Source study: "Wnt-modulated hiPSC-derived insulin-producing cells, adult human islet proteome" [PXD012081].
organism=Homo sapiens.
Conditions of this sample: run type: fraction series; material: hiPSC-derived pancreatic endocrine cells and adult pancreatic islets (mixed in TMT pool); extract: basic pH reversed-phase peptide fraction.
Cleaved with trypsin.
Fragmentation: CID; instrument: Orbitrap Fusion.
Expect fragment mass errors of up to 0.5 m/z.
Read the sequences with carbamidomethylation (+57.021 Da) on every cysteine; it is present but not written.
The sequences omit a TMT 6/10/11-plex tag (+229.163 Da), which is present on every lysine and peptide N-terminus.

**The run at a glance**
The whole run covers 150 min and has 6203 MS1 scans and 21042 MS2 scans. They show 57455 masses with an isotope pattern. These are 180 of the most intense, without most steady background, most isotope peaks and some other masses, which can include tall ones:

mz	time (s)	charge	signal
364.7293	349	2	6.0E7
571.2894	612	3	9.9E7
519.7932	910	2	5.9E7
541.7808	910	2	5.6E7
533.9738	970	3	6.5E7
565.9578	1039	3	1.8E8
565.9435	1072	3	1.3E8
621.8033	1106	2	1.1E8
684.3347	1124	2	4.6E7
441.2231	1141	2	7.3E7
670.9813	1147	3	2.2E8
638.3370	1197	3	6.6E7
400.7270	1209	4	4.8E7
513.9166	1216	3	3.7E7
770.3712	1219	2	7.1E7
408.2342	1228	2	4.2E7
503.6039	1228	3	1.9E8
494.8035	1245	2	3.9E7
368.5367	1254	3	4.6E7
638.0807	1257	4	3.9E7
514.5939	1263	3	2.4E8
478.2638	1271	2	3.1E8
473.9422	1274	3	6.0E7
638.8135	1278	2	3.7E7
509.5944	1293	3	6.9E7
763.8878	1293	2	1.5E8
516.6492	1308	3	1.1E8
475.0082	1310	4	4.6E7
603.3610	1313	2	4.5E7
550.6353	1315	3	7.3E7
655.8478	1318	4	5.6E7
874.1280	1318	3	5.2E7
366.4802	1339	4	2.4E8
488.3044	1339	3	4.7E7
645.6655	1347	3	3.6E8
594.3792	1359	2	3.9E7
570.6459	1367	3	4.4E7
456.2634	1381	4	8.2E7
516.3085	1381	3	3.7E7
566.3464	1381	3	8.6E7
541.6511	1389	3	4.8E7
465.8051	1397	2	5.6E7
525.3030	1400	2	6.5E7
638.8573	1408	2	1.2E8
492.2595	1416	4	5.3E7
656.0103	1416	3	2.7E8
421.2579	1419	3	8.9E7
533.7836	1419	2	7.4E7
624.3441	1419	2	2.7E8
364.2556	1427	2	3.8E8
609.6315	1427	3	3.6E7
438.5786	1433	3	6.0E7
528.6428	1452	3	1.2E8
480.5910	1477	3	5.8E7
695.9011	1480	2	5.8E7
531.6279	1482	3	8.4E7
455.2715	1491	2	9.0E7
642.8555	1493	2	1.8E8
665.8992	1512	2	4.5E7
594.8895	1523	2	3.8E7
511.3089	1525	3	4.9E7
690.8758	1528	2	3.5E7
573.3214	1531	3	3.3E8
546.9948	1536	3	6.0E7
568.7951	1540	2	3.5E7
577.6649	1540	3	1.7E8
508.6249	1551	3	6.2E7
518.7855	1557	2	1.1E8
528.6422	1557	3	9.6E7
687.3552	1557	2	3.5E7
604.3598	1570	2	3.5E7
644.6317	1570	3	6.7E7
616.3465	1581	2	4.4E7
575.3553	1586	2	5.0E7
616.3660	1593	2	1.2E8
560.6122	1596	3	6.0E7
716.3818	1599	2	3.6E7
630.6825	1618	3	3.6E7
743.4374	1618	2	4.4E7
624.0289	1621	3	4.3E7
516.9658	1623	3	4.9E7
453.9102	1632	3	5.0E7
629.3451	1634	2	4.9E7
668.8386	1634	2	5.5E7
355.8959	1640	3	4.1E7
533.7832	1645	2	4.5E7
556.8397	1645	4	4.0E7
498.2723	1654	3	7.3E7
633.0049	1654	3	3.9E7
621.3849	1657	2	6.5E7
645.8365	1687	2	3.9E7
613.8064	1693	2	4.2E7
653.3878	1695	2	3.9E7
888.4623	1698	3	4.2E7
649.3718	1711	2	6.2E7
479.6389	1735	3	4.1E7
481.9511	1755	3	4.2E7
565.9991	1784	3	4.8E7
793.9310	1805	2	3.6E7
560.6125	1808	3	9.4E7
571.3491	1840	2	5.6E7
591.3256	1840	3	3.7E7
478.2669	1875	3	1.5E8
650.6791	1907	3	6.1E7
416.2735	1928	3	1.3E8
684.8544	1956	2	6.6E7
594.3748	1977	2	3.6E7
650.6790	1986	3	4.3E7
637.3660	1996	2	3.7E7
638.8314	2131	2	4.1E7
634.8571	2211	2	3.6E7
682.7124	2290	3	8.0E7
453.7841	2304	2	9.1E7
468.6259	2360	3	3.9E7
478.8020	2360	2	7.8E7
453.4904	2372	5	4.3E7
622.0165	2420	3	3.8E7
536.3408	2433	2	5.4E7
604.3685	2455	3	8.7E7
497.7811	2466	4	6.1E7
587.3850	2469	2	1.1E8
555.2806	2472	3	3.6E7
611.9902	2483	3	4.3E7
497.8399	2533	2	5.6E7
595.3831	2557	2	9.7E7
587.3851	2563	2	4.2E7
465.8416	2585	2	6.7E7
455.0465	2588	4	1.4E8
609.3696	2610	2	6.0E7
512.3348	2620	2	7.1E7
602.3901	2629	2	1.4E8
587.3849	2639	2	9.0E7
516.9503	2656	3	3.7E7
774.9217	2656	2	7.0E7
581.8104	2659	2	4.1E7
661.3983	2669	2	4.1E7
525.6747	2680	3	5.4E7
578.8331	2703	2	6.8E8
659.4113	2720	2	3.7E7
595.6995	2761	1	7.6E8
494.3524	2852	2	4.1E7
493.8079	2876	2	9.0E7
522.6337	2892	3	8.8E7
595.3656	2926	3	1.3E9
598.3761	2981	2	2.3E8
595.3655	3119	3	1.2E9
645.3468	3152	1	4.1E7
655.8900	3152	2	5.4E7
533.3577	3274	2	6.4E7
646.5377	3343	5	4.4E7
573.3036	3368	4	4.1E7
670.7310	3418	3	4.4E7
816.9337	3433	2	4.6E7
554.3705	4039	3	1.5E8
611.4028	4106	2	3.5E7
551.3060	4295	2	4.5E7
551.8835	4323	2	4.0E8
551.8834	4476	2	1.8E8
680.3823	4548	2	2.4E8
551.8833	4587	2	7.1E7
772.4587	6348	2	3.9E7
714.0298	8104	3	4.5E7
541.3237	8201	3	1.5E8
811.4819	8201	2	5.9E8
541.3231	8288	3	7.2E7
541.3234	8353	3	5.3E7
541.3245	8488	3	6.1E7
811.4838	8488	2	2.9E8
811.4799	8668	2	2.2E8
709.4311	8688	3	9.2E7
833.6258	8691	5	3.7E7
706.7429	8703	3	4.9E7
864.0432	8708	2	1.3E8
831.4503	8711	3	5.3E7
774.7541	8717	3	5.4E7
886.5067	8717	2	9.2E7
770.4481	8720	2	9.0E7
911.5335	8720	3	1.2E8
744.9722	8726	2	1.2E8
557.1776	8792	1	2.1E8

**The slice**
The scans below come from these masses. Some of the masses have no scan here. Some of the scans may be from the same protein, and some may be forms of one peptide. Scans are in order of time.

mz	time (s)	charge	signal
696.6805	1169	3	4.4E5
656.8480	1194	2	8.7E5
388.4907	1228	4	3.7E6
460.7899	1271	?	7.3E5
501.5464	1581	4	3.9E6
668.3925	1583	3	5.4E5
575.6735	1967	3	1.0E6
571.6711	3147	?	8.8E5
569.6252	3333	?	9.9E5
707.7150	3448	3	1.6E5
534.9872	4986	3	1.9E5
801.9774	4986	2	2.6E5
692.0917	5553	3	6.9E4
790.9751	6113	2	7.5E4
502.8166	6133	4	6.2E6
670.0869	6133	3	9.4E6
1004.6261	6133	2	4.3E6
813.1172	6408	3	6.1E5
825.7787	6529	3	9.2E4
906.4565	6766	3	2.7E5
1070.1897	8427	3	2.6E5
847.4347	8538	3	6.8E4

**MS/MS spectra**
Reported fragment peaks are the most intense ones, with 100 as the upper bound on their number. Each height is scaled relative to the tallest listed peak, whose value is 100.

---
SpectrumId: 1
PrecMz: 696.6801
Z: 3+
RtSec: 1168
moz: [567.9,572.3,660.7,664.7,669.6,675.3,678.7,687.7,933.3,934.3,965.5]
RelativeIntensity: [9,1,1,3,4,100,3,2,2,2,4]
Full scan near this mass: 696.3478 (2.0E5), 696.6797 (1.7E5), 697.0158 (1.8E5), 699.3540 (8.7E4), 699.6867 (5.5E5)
Peak labels: {"572.3": "y3"}
Peptide: YCNCNSSM[Oxidation]PRPVK at M+1
Conf.: 0.50
Could also be: YCNCNSSMP[Oxidation]RPVK at M+1 (0.05)
The fragments leave the site open.
Source protein: Phosphofurin acidic cluster sorting protein 1 (PACS1, Q6VY07), if the peptide is right

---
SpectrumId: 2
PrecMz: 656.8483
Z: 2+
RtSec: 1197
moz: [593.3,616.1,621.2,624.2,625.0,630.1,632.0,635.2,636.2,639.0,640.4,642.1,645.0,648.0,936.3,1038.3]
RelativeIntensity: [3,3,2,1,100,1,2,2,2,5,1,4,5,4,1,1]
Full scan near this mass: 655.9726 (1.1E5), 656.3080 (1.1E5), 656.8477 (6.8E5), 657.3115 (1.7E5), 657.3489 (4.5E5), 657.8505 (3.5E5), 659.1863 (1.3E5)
Peak labels: {"648.0": "prec-H2O++"}
Peptide: M[Oxidation]TYVGVGANR
Conf.: 0.60
Source protein: Alsin (ALS2, Q96Q42), if the peptide is right

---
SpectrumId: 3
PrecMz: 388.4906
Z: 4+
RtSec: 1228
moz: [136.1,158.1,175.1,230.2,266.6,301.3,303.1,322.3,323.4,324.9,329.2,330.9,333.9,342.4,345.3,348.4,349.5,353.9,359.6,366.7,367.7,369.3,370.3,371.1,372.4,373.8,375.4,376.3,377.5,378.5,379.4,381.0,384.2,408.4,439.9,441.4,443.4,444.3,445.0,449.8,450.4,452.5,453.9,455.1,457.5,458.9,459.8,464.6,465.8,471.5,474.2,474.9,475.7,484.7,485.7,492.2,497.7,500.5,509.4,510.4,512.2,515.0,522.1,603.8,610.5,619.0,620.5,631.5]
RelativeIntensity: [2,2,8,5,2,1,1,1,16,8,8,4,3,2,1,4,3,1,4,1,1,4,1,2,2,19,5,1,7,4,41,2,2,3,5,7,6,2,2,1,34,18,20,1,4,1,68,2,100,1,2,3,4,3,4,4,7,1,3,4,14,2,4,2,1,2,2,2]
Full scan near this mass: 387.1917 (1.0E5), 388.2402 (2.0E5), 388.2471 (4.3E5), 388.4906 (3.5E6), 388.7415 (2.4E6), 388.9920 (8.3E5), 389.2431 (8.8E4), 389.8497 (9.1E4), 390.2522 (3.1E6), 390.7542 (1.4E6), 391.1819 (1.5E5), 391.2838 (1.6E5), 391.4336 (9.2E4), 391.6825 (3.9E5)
Peak labels: {"459.8": "b7+++", "453.9": "b5++", "452.5": "y5++", "323.4": "y3++", "324.9": "b3++", "175.1": "y1", "329.2": "b1", "492.2": "b2", "510.4": "b6++", "136.1": "Imm-Y", "620.5": "a3"}
Peptide: VYREELKR
Conf.: 0.70
Source protein: Annexin A1 (ANXA1, P04083), if the peptide is right

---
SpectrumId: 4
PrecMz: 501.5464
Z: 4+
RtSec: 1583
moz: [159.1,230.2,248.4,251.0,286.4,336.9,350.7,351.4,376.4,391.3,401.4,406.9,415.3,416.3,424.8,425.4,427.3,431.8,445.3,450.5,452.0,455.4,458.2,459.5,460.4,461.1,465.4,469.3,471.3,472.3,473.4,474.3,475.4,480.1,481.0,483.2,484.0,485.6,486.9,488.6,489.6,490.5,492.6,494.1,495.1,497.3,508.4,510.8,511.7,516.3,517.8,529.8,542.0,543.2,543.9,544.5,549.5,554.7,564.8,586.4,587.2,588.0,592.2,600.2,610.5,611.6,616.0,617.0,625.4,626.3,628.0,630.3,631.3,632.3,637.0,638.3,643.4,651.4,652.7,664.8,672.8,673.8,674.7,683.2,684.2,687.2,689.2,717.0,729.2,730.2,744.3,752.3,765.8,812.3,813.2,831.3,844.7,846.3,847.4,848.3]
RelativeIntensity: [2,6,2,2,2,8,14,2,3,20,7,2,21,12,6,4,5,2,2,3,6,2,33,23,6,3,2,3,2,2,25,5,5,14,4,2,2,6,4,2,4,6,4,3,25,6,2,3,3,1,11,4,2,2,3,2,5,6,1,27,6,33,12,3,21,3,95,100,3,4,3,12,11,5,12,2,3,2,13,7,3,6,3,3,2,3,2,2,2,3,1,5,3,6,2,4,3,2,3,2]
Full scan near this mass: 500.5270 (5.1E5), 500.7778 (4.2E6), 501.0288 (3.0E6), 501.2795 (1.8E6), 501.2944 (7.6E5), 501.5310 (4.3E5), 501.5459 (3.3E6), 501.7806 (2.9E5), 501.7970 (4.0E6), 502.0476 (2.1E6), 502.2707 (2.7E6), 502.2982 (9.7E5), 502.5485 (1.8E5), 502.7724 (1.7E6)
Peak labels: {"588.0": "y6++", "495.1": "y5++", "473.4": "y2", "459.5": "y4++", "415.3": "b5++", "350.7": "b4++", "652.7": "y7++", "474.3": "y2 isotope", "376.4": "y1", "159.1": "Imm-W"}
Peptide: NRAEEWASKPK
Conf.: 0.99
Source protein: Probable E3 ubiquitin-protein ligase IRF2BPL (IRF2BPL, Q9H1B7)

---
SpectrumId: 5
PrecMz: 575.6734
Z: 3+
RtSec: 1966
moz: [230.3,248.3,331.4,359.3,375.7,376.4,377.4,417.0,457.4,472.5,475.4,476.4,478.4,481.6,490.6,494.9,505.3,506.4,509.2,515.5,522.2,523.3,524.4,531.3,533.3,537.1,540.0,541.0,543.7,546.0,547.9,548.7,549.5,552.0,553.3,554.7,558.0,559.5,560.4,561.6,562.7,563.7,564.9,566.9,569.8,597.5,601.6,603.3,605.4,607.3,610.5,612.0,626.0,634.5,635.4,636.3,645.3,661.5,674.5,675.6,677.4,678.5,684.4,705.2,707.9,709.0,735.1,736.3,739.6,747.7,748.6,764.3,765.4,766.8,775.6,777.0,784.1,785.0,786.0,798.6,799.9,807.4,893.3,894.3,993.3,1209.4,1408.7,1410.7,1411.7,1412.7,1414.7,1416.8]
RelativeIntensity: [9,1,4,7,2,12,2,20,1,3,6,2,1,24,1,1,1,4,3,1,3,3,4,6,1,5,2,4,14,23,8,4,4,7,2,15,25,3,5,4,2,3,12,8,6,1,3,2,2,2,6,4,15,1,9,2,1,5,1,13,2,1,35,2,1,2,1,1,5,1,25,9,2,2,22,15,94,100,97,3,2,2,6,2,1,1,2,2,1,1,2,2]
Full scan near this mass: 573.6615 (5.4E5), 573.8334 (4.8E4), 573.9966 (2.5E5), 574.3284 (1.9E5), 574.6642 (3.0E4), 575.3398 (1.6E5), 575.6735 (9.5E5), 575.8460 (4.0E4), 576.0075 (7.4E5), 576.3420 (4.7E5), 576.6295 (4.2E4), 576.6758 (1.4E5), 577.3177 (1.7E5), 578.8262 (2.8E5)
Peak labels: {"684.4": "y7++", "481.6": "y4++", "546.0": "y5++", "417.0": "y3++", "626.0": "b6++", "675.6": "b7++", "376.4": "y1", "764.3": "b4", "635.4": "b3", "610.5": "y6++", "475.4": "y2", "506.4": "b2", "331.4": "a1", "601.6": "y6-H2O++", "472.5": "y4-H2O++", "607.3": "a3", "636.3": "b3 isotope", "377.4": "y1 isotope", "765.4": "b4 isotope", "476.4": "y2 isotope"}
Peptide: EFEEEKVK
Conf.: 0.99
Source protein: Structural maintenance of chromosomes protein 1A (SMC1A, Q14683)

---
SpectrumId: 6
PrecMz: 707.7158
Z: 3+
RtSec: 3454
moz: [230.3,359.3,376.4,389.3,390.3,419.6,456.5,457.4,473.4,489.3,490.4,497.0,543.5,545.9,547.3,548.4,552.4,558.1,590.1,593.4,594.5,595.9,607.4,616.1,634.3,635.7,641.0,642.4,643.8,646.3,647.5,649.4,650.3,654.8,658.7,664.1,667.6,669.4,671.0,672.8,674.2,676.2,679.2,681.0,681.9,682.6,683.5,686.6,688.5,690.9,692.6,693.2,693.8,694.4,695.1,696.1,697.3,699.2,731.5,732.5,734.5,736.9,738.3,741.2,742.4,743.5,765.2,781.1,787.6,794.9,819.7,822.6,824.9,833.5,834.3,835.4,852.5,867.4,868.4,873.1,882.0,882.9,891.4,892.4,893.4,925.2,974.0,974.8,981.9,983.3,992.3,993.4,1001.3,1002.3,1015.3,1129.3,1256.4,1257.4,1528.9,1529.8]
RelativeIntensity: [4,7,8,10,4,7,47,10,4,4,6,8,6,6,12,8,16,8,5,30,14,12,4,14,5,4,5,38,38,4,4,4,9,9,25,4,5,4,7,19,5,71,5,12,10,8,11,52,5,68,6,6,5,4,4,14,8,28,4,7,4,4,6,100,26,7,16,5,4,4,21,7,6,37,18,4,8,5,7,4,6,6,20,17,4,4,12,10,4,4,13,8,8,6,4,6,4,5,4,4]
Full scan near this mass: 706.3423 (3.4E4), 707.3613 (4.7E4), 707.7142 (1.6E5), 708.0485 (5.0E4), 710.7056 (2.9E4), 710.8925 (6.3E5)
Peak labels: {"741.2": "b5", "690.9": "y12++", "456.5": "y4 or b2", "642.4": "b4 or y11++", "833.5": "y15++ or b13++", "593.4": "y5", "891.4": "y8", "765.2": "b12++", "594.5": "y5 isotope", "616.1": "b9++", "992.3": "y9", "974.0": "b16++", "497.0": "y9++", "993.4": "y9 isotope", "1528.9": "b12", "1529.8": "b12 isotope"}
Peptide: EPADVPYQTGQLHPAIR
Conf.: 0.99
Source protein: Receptor-type tyrosine-protein phosphatase mu (PTPRM, P28827)

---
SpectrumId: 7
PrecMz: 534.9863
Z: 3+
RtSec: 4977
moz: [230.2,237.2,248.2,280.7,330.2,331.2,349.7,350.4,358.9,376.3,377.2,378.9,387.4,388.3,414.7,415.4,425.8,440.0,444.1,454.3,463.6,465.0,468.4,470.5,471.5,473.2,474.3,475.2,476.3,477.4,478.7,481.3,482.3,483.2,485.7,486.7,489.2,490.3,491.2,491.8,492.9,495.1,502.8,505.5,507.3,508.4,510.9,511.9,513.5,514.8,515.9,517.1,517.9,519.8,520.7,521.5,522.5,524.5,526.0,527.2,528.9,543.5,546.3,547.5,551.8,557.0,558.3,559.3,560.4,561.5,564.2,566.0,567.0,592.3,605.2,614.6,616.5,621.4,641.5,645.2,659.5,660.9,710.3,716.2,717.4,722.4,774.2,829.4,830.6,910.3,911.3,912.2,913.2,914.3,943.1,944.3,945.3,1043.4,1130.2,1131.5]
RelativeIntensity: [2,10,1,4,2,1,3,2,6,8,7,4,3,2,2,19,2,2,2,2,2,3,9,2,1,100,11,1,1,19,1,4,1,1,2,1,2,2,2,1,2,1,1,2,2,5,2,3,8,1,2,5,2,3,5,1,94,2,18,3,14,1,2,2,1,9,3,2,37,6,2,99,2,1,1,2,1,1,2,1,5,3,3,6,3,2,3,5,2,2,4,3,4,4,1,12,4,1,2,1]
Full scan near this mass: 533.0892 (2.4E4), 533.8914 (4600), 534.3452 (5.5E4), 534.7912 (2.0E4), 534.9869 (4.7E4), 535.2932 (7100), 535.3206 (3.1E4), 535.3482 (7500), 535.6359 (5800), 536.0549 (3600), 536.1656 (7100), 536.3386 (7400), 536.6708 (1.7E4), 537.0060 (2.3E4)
Peak labels: {"473.2": "y2", "566.0": "b9++", "522.5": "b8++", "560.4": "y3", "415.4": "b6++", "528.9": "prec-H2O+++", "944.3": "b7", "474.3": "y2 isotope", "237.2": "y2++", "557.0": "b9-H2O++", "376.3": "y1", "513.5": "b8-H2O++", "716.2": "b5", "561.5": "y3 isotope", "659.5": "y4", "829.4": "b6", "945.3": "b7 isotope", "774.2": "y5", "558.3": "b3", "717.4": "b5 isotope"}
Peptide: SLQSALDVSPK
Conf.: 0.99
Source protein: Serine/threonine-protein kinase VRK3 (VRK3, Q8IV63)

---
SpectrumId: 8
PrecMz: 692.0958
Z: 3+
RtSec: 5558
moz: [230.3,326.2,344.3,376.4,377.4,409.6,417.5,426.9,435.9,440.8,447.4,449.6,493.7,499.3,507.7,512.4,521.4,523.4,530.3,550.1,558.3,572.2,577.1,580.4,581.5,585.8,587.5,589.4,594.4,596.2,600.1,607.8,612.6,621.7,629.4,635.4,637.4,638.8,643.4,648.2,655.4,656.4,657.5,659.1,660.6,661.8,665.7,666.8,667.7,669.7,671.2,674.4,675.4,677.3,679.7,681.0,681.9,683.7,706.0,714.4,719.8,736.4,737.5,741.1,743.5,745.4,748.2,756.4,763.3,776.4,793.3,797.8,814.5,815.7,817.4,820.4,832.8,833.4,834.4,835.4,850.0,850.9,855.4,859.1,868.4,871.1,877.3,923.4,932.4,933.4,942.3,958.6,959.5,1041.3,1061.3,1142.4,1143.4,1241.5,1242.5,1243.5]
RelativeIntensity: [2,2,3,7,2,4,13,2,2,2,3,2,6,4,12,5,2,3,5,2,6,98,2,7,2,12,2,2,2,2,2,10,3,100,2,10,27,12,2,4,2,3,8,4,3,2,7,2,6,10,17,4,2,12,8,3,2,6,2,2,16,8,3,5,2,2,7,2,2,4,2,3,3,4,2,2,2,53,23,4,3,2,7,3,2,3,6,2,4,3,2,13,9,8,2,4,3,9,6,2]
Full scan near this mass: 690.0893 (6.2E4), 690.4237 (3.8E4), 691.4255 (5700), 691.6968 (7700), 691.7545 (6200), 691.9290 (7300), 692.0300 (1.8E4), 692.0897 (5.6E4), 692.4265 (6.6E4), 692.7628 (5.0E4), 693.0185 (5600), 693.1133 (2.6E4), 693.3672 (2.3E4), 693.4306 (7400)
Peak labels: {"621.7": "b7++", "572.2": "b6++", "833.4": "y6", "637.4": "y4", "834.4": "y6 isotope", "671.2": "y11-H2O++ or y11-NH3++", "719.8": "b9++", "417.5": "y6++", "507.7": "b5++", "669.7": "b8++", "736.4": "y5", "580.4": "y3", "776.4": "b11++", "737.5": "y5 isotope", "523.4": "y2", "629.4": "y10++", "817.4": "b3", "581.5": "y3 isotope"}
Peptide: EKTPVEVPVGGFK
Conf.: 0.90
Source protein: Plectin (PLEC, Q15149)

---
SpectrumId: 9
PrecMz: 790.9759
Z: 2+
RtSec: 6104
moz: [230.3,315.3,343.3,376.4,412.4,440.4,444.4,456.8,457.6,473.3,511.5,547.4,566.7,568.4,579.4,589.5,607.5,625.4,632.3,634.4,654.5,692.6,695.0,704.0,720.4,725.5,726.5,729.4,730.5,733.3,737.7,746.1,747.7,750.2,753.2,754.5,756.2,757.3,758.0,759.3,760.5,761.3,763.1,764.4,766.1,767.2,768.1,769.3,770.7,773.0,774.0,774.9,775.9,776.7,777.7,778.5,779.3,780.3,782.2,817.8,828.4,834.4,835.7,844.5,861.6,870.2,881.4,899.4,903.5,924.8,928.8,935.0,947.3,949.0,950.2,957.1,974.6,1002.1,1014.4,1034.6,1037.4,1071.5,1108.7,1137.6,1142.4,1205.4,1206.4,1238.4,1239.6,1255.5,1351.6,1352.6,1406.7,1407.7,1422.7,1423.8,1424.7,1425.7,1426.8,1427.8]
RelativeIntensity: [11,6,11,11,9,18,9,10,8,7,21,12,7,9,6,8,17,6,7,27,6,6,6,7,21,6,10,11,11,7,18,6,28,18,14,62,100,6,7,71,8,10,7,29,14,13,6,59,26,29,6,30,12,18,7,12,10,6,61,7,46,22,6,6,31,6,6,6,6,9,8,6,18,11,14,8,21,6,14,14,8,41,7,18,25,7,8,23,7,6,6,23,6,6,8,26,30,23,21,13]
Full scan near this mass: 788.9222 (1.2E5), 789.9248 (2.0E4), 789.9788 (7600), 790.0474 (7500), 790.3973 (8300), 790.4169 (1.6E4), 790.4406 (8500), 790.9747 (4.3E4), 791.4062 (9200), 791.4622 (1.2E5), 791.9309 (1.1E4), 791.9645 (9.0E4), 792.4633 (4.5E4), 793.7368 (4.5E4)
Peak labels: {"782.2": "prec-H2O++", "861.6": "y6", "634.4": "y4", "1238.4": "y9", "834.4": "b5", "720.4": "b4", "974.6": "y7", "1137.6": "y8", "607.5": "b3", "1034.6": "b7", "547.4": "y3", "730.5": "y5-NH3", "376.4": "y1", "343.3": "b1", "729.4": "y5-H2O", "444.4": "b2", "589.5": "b3-H2O", "473.3": "y2-NH3", "1239.6": "y9 isotope", "579.4": "a3", "692.6": "a4", "844.5": "y6-NH3", "315.3": "a1"}
Peptide: LTYLNLSGNK
Conf.: 0.99
Source protein: Acidic leucine-rich nuclear phosphoprotein 32 family member E (ANP32E, Q9BTT0)

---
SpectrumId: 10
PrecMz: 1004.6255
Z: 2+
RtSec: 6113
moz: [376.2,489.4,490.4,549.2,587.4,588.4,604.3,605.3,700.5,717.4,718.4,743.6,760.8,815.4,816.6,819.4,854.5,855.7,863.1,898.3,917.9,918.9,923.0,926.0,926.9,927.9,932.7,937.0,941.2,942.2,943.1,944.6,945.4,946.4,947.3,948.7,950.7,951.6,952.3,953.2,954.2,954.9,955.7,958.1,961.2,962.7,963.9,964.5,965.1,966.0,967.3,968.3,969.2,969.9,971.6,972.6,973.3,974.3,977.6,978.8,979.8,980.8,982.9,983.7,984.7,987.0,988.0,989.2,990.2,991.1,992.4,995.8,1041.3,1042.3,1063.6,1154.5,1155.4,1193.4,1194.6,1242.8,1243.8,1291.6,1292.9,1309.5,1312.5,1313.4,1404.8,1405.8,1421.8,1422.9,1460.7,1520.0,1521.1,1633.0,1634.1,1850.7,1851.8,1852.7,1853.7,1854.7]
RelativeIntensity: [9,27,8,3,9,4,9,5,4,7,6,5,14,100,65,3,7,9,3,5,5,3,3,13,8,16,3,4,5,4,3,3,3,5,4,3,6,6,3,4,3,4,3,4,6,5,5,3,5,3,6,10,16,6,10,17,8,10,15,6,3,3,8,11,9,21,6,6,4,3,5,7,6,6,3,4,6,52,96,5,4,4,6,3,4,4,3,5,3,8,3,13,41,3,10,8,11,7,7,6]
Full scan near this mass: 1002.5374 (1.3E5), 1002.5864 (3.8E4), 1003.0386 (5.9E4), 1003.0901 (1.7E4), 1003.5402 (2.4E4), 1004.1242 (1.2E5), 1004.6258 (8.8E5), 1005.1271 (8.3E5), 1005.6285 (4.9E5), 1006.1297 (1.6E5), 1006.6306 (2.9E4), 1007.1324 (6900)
Peak labels: {"815.4": "b3", "816.6": "b3 isotope", "1193.4": "y8", "489.4": "y2", "760.8": "b9++", "1520.0": "b9", "604.3": "y3", "587.4": "b1", "376.2": "y1", "490.4": "y2 isotope", "717.4": "y4", "854.5": "y5", "605.3": "y3 isotope", "588.4": "b1 isotope", "1421.8": "y10", "1633.0": "b10"}
Peptide: KLDPELHLDIK
Conf.: 0.99
Source protein: Interleukin enhancer-binding factor 2 (ILF2, Q12905)

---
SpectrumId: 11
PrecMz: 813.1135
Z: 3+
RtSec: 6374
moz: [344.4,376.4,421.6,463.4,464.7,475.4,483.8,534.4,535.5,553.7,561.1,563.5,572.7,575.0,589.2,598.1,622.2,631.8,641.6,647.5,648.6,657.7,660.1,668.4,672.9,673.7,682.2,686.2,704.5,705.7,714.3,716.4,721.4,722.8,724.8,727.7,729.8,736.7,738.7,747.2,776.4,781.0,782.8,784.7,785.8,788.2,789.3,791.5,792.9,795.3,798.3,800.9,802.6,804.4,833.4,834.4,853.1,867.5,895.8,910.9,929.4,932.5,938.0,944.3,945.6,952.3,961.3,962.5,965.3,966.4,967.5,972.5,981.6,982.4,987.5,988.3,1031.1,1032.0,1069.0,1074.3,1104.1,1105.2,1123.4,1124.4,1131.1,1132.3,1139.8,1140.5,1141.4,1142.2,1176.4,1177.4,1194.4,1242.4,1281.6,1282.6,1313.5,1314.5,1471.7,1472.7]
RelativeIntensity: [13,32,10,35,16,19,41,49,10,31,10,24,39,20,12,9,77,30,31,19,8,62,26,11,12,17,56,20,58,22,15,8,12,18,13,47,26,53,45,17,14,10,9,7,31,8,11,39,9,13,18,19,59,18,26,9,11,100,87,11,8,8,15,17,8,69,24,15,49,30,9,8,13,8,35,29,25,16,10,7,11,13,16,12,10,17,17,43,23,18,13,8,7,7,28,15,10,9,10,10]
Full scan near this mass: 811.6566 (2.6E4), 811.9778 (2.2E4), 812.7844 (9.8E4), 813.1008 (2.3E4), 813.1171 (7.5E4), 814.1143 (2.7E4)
Peak labels: {"867.5": "b13++", "704.5": "y5", "682.2": "b10++", "534.4": "y3", "738.7": "b11++", "463.4": "y2", "376.4": "y1", "575.0": "b8++", "647.5": "y4", "589.2": "y9++", "421.6": "b6++", "535.5": "y3 isotope", "648.6": "y4 isotope", "945.6": "y7-NH3"}
Peptide: ATGRPECFLTIQ[Deamidated]EGLASK
Conf.: 0.35
Could also be: ATGRPECFLTIQEGLASK at M+1 (0.30)
Either deamidation, or the instrument picked a heavier isotope.
Source protein: U3 small nucleolar ribonucleoprotein protein MPP10 (MPHOSPH10, O00566), if the peptide is right

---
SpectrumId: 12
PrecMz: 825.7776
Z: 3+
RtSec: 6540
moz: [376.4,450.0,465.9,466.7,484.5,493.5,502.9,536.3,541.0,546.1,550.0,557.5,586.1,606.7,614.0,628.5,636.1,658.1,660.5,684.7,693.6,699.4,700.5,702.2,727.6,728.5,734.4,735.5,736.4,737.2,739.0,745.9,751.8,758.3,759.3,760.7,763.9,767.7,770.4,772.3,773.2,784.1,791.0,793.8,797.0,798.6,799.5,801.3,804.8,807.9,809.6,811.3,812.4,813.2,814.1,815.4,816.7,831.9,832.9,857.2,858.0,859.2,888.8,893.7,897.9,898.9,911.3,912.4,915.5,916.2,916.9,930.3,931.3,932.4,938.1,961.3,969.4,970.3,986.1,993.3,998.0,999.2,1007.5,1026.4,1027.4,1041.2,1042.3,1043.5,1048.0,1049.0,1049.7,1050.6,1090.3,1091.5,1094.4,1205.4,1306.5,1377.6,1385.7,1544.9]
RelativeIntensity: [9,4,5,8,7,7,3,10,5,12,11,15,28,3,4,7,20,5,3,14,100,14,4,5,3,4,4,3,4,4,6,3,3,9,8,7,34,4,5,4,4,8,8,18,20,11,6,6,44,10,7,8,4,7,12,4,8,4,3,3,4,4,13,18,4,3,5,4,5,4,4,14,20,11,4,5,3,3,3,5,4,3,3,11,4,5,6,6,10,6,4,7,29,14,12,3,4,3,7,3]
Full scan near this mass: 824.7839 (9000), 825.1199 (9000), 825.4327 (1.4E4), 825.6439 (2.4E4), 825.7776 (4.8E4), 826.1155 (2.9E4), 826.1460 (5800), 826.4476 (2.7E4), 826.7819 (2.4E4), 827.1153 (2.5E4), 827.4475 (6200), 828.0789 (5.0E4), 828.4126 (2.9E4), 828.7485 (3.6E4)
Peak labels: {"693.6": "b11++", "1090.3": "y9", "586.1": "b3", "636.1": "b10++", "1091.5": "y9 isotope", "546.1": "y9++", "550.0": "b8++", "1385.7": "b11", "1377.6": "y12", "660.5": "y5", "745.9": "y13++"}
Peptide: RAEALQSIATDPGLYQM[Oxidation]LPR
Conf.: 0.95
Source protein: Transcription initiation factor TFIID subunit 6 (TAF6, P49848)

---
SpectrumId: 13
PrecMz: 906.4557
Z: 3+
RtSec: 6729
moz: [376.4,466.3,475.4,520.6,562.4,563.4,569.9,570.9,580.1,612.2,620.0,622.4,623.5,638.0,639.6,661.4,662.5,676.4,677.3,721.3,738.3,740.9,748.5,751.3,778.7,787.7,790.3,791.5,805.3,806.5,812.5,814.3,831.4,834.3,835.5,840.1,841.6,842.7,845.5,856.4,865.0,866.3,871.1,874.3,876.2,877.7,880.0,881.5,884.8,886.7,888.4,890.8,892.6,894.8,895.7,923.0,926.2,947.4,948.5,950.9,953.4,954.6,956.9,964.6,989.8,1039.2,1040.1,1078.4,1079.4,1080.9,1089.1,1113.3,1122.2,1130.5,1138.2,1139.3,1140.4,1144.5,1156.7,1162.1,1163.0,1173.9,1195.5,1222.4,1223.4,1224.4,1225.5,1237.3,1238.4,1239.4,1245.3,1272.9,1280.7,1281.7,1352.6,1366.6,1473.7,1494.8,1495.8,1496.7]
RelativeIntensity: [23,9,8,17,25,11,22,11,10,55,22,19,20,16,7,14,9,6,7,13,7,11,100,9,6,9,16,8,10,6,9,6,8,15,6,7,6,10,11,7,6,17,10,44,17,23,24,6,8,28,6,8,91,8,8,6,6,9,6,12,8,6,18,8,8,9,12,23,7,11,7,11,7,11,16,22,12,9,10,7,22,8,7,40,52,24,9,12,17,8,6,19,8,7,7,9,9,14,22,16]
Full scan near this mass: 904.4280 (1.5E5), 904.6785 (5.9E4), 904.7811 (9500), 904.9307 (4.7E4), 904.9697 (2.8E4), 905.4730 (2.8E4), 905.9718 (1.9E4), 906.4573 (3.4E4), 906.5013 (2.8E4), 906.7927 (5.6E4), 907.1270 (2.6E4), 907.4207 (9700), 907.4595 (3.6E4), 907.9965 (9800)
Peak labels: {"748.5": "b12++", "612.2": "y9++", "874.3": "b15-H2O++", "1222.4": "y9", "562.4": "y3", "1078.4": "b18++", "376.4": "y1", "1495.8": "b12", "956.9": "y15++", "790.3": "y12++ or y5", "1496.7": "b12 isotope", "661.4": "y4", "740.9": "y11++", "563.4": "y3 isotope", "805.3": "b6", "1366.6": "b11", "953.4": "y6", "475.4": "y2", "964.6": "b16++", "840.1": "y13++", "1122.2": "b19++", "806.5": "b6 isotope", "676.4": "y10++"}
Peptide: DGSCGVAYVVQ[Deamidated]EPGDYEVSVK
Conf.: 0.80
Source protein: Filamin-A (FLNA, P21333), if the peptide is right

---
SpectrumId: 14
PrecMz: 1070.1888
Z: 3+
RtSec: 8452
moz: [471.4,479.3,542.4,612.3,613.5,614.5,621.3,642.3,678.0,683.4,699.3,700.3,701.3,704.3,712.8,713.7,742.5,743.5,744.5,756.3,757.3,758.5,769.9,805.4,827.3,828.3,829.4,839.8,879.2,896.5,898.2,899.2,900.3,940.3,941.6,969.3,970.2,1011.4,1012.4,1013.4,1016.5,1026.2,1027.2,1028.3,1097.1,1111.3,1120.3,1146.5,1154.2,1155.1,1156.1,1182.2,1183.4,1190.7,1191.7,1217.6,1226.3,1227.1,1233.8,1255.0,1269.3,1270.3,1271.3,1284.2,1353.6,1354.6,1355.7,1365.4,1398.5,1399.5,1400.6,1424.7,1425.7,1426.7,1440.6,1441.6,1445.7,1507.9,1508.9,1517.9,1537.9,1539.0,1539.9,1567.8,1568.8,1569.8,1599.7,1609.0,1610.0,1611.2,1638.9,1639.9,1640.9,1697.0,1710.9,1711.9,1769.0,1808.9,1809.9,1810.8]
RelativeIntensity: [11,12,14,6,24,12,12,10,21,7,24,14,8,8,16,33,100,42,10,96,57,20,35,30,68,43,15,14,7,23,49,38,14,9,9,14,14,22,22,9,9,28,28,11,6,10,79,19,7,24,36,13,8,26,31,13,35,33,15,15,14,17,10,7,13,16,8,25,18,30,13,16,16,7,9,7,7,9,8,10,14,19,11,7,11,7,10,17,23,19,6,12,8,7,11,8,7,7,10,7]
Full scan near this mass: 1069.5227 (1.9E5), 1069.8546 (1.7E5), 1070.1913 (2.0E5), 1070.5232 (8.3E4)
Peak labels: {"898.2": "y20++", "1233.8": "y29++", "1269.3": "y30++", "471.4": "y10++", "642.3": "y22+++ or y14++", "1517.9": "b35++", "941.6": "y10", "1567.8": "b18", "1445.7": "y35-H2O++", "1638.9": "b19"}
Peptide: AGAEGGAGGADGQGAGPGAAESGALTASRSPGPGGR
Conf.: 0.75
Source protein: Alpha-2C adrenergic receptor (ADRA2C, P18825), if the peptide is right

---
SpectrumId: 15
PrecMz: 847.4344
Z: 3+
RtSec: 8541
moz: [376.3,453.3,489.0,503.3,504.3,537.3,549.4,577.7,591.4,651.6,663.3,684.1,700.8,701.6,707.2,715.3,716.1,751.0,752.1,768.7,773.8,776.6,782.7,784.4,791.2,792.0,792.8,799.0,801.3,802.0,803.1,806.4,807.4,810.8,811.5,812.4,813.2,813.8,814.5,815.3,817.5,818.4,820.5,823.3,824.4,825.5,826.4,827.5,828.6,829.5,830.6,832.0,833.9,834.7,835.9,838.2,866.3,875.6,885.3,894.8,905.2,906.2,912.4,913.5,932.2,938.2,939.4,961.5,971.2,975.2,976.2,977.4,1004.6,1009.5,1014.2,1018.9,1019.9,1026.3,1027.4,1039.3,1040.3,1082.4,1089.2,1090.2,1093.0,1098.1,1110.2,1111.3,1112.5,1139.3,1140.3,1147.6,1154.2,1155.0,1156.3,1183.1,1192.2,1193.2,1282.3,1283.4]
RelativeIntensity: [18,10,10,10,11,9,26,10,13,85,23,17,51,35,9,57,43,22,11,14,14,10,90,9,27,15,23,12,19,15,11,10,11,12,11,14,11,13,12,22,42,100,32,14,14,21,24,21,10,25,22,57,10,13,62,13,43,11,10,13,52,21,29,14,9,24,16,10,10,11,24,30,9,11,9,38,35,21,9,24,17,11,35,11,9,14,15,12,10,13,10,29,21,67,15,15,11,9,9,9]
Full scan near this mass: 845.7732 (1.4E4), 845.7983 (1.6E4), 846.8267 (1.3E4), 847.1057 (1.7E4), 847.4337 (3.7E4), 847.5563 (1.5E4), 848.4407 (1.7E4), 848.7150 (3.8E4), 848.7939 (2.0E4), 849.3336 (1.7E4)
Peak labels: {"1155.0": "b19++", "715.3": "b11++", "1018.9": "b16++", "1089.2": "b18-H2O++", "912.4": "b6", "791.2": "y7", "1039.3": "y9", "938.2": "y8", "663.3": "y6", "751.0": "b12++", "1026.3": "b7", "801.3": "b13++", "1040.3": "y9 isotope", "939.4": "y8 isotope", "792.0": "y7 isotope", "1183.1": "b20++", "1098.1": "b18++", "913.5": "b6 isotope", "814.5": "y15++", "503.3": "y5", "1027.4": "b7 isotope"}
Peptide: IQNVEVNAGQFATFQCSAIGR at M+1
Conf.: 0.85
Source protein: Receptor-type tyrosine-protein phosphatase mu (PTPRM, P28827)

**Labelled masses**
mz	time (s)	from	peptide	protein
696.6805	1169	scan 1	YCNCNSSM[Oxidation]PRPVK at M+1 (uncertain)	PACS1, if the peptide is right
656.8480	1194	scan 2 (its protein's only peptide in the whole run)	M[Oxidation]TYVGVGANR (uncertain)	ALS2, if the peptide is right (rests on one peptide)
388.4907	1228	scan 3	VYREELKR (uncertain)	ANXA1, if the peptide is right
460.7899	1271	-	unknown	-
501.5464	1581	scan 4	NRAEEWASKPK	IRF2BPL
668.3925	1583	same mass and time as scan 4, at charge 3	NRAEEWASKPK	IRF2BPL
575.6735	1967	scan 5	EFEEEKVK	SMC1A
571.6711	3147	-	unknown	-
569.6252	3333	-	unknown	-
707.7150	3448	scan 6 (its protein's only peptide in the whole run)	EPADVPYQTGQLHPAIR	PTPRM (rests on one peptide)
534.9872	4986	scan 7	SLQSALDVSPK	VRK3
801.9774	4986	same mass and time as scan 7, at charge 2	SLQSALDVSPK	VRK3
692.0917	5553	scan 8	EKTPVEVPVGGFK	PLEC
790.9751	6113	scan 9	LTYLNLSGNK	ANP32E
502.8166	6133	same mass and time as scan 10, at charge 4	KLDPELHLDIK	ILF2
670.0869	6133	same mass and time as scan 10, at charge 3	KLDPELHLDIK	ILF2
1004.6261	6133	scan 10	KLDPELHLDIK	ILF2
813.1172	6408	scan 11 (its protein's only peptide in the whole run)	ATGRPECFLTIQ[Deamidated]EGLASK (only a guess)	MPHOSPH10, if the peptide is right (rests on one peptide)
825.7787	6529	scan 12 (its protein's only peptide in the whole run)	RAEALQSIATDPGLYQM[Oxidation]LPR	TAF6 (rests on one peptide)
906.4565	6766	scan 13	DGSCGVAYVVQ[Deamidated]EPGDYEVSVK (uncertain)	FLNA, if the peptide is right
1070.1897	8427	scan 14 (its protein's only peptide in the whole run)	AGAEGGAGGADGQGAGPGAAESGALTASRSPGPGGR (uncertain)	ADRA2C, if the peptide is right (rests on one peptide)
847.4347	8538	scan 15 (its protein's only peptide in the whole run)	IQNVEVNAGQFATFQCSAIGR at M+1	PTPRM (rests on one peptide)

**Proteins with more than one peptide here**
- Scans 6 and 15: 2 peptides of Receptor-type tyrosine-protein phosphatase mu (PTPRM, P28827). These scans cover residues 191-211 and 865-881 of its 1452 residues.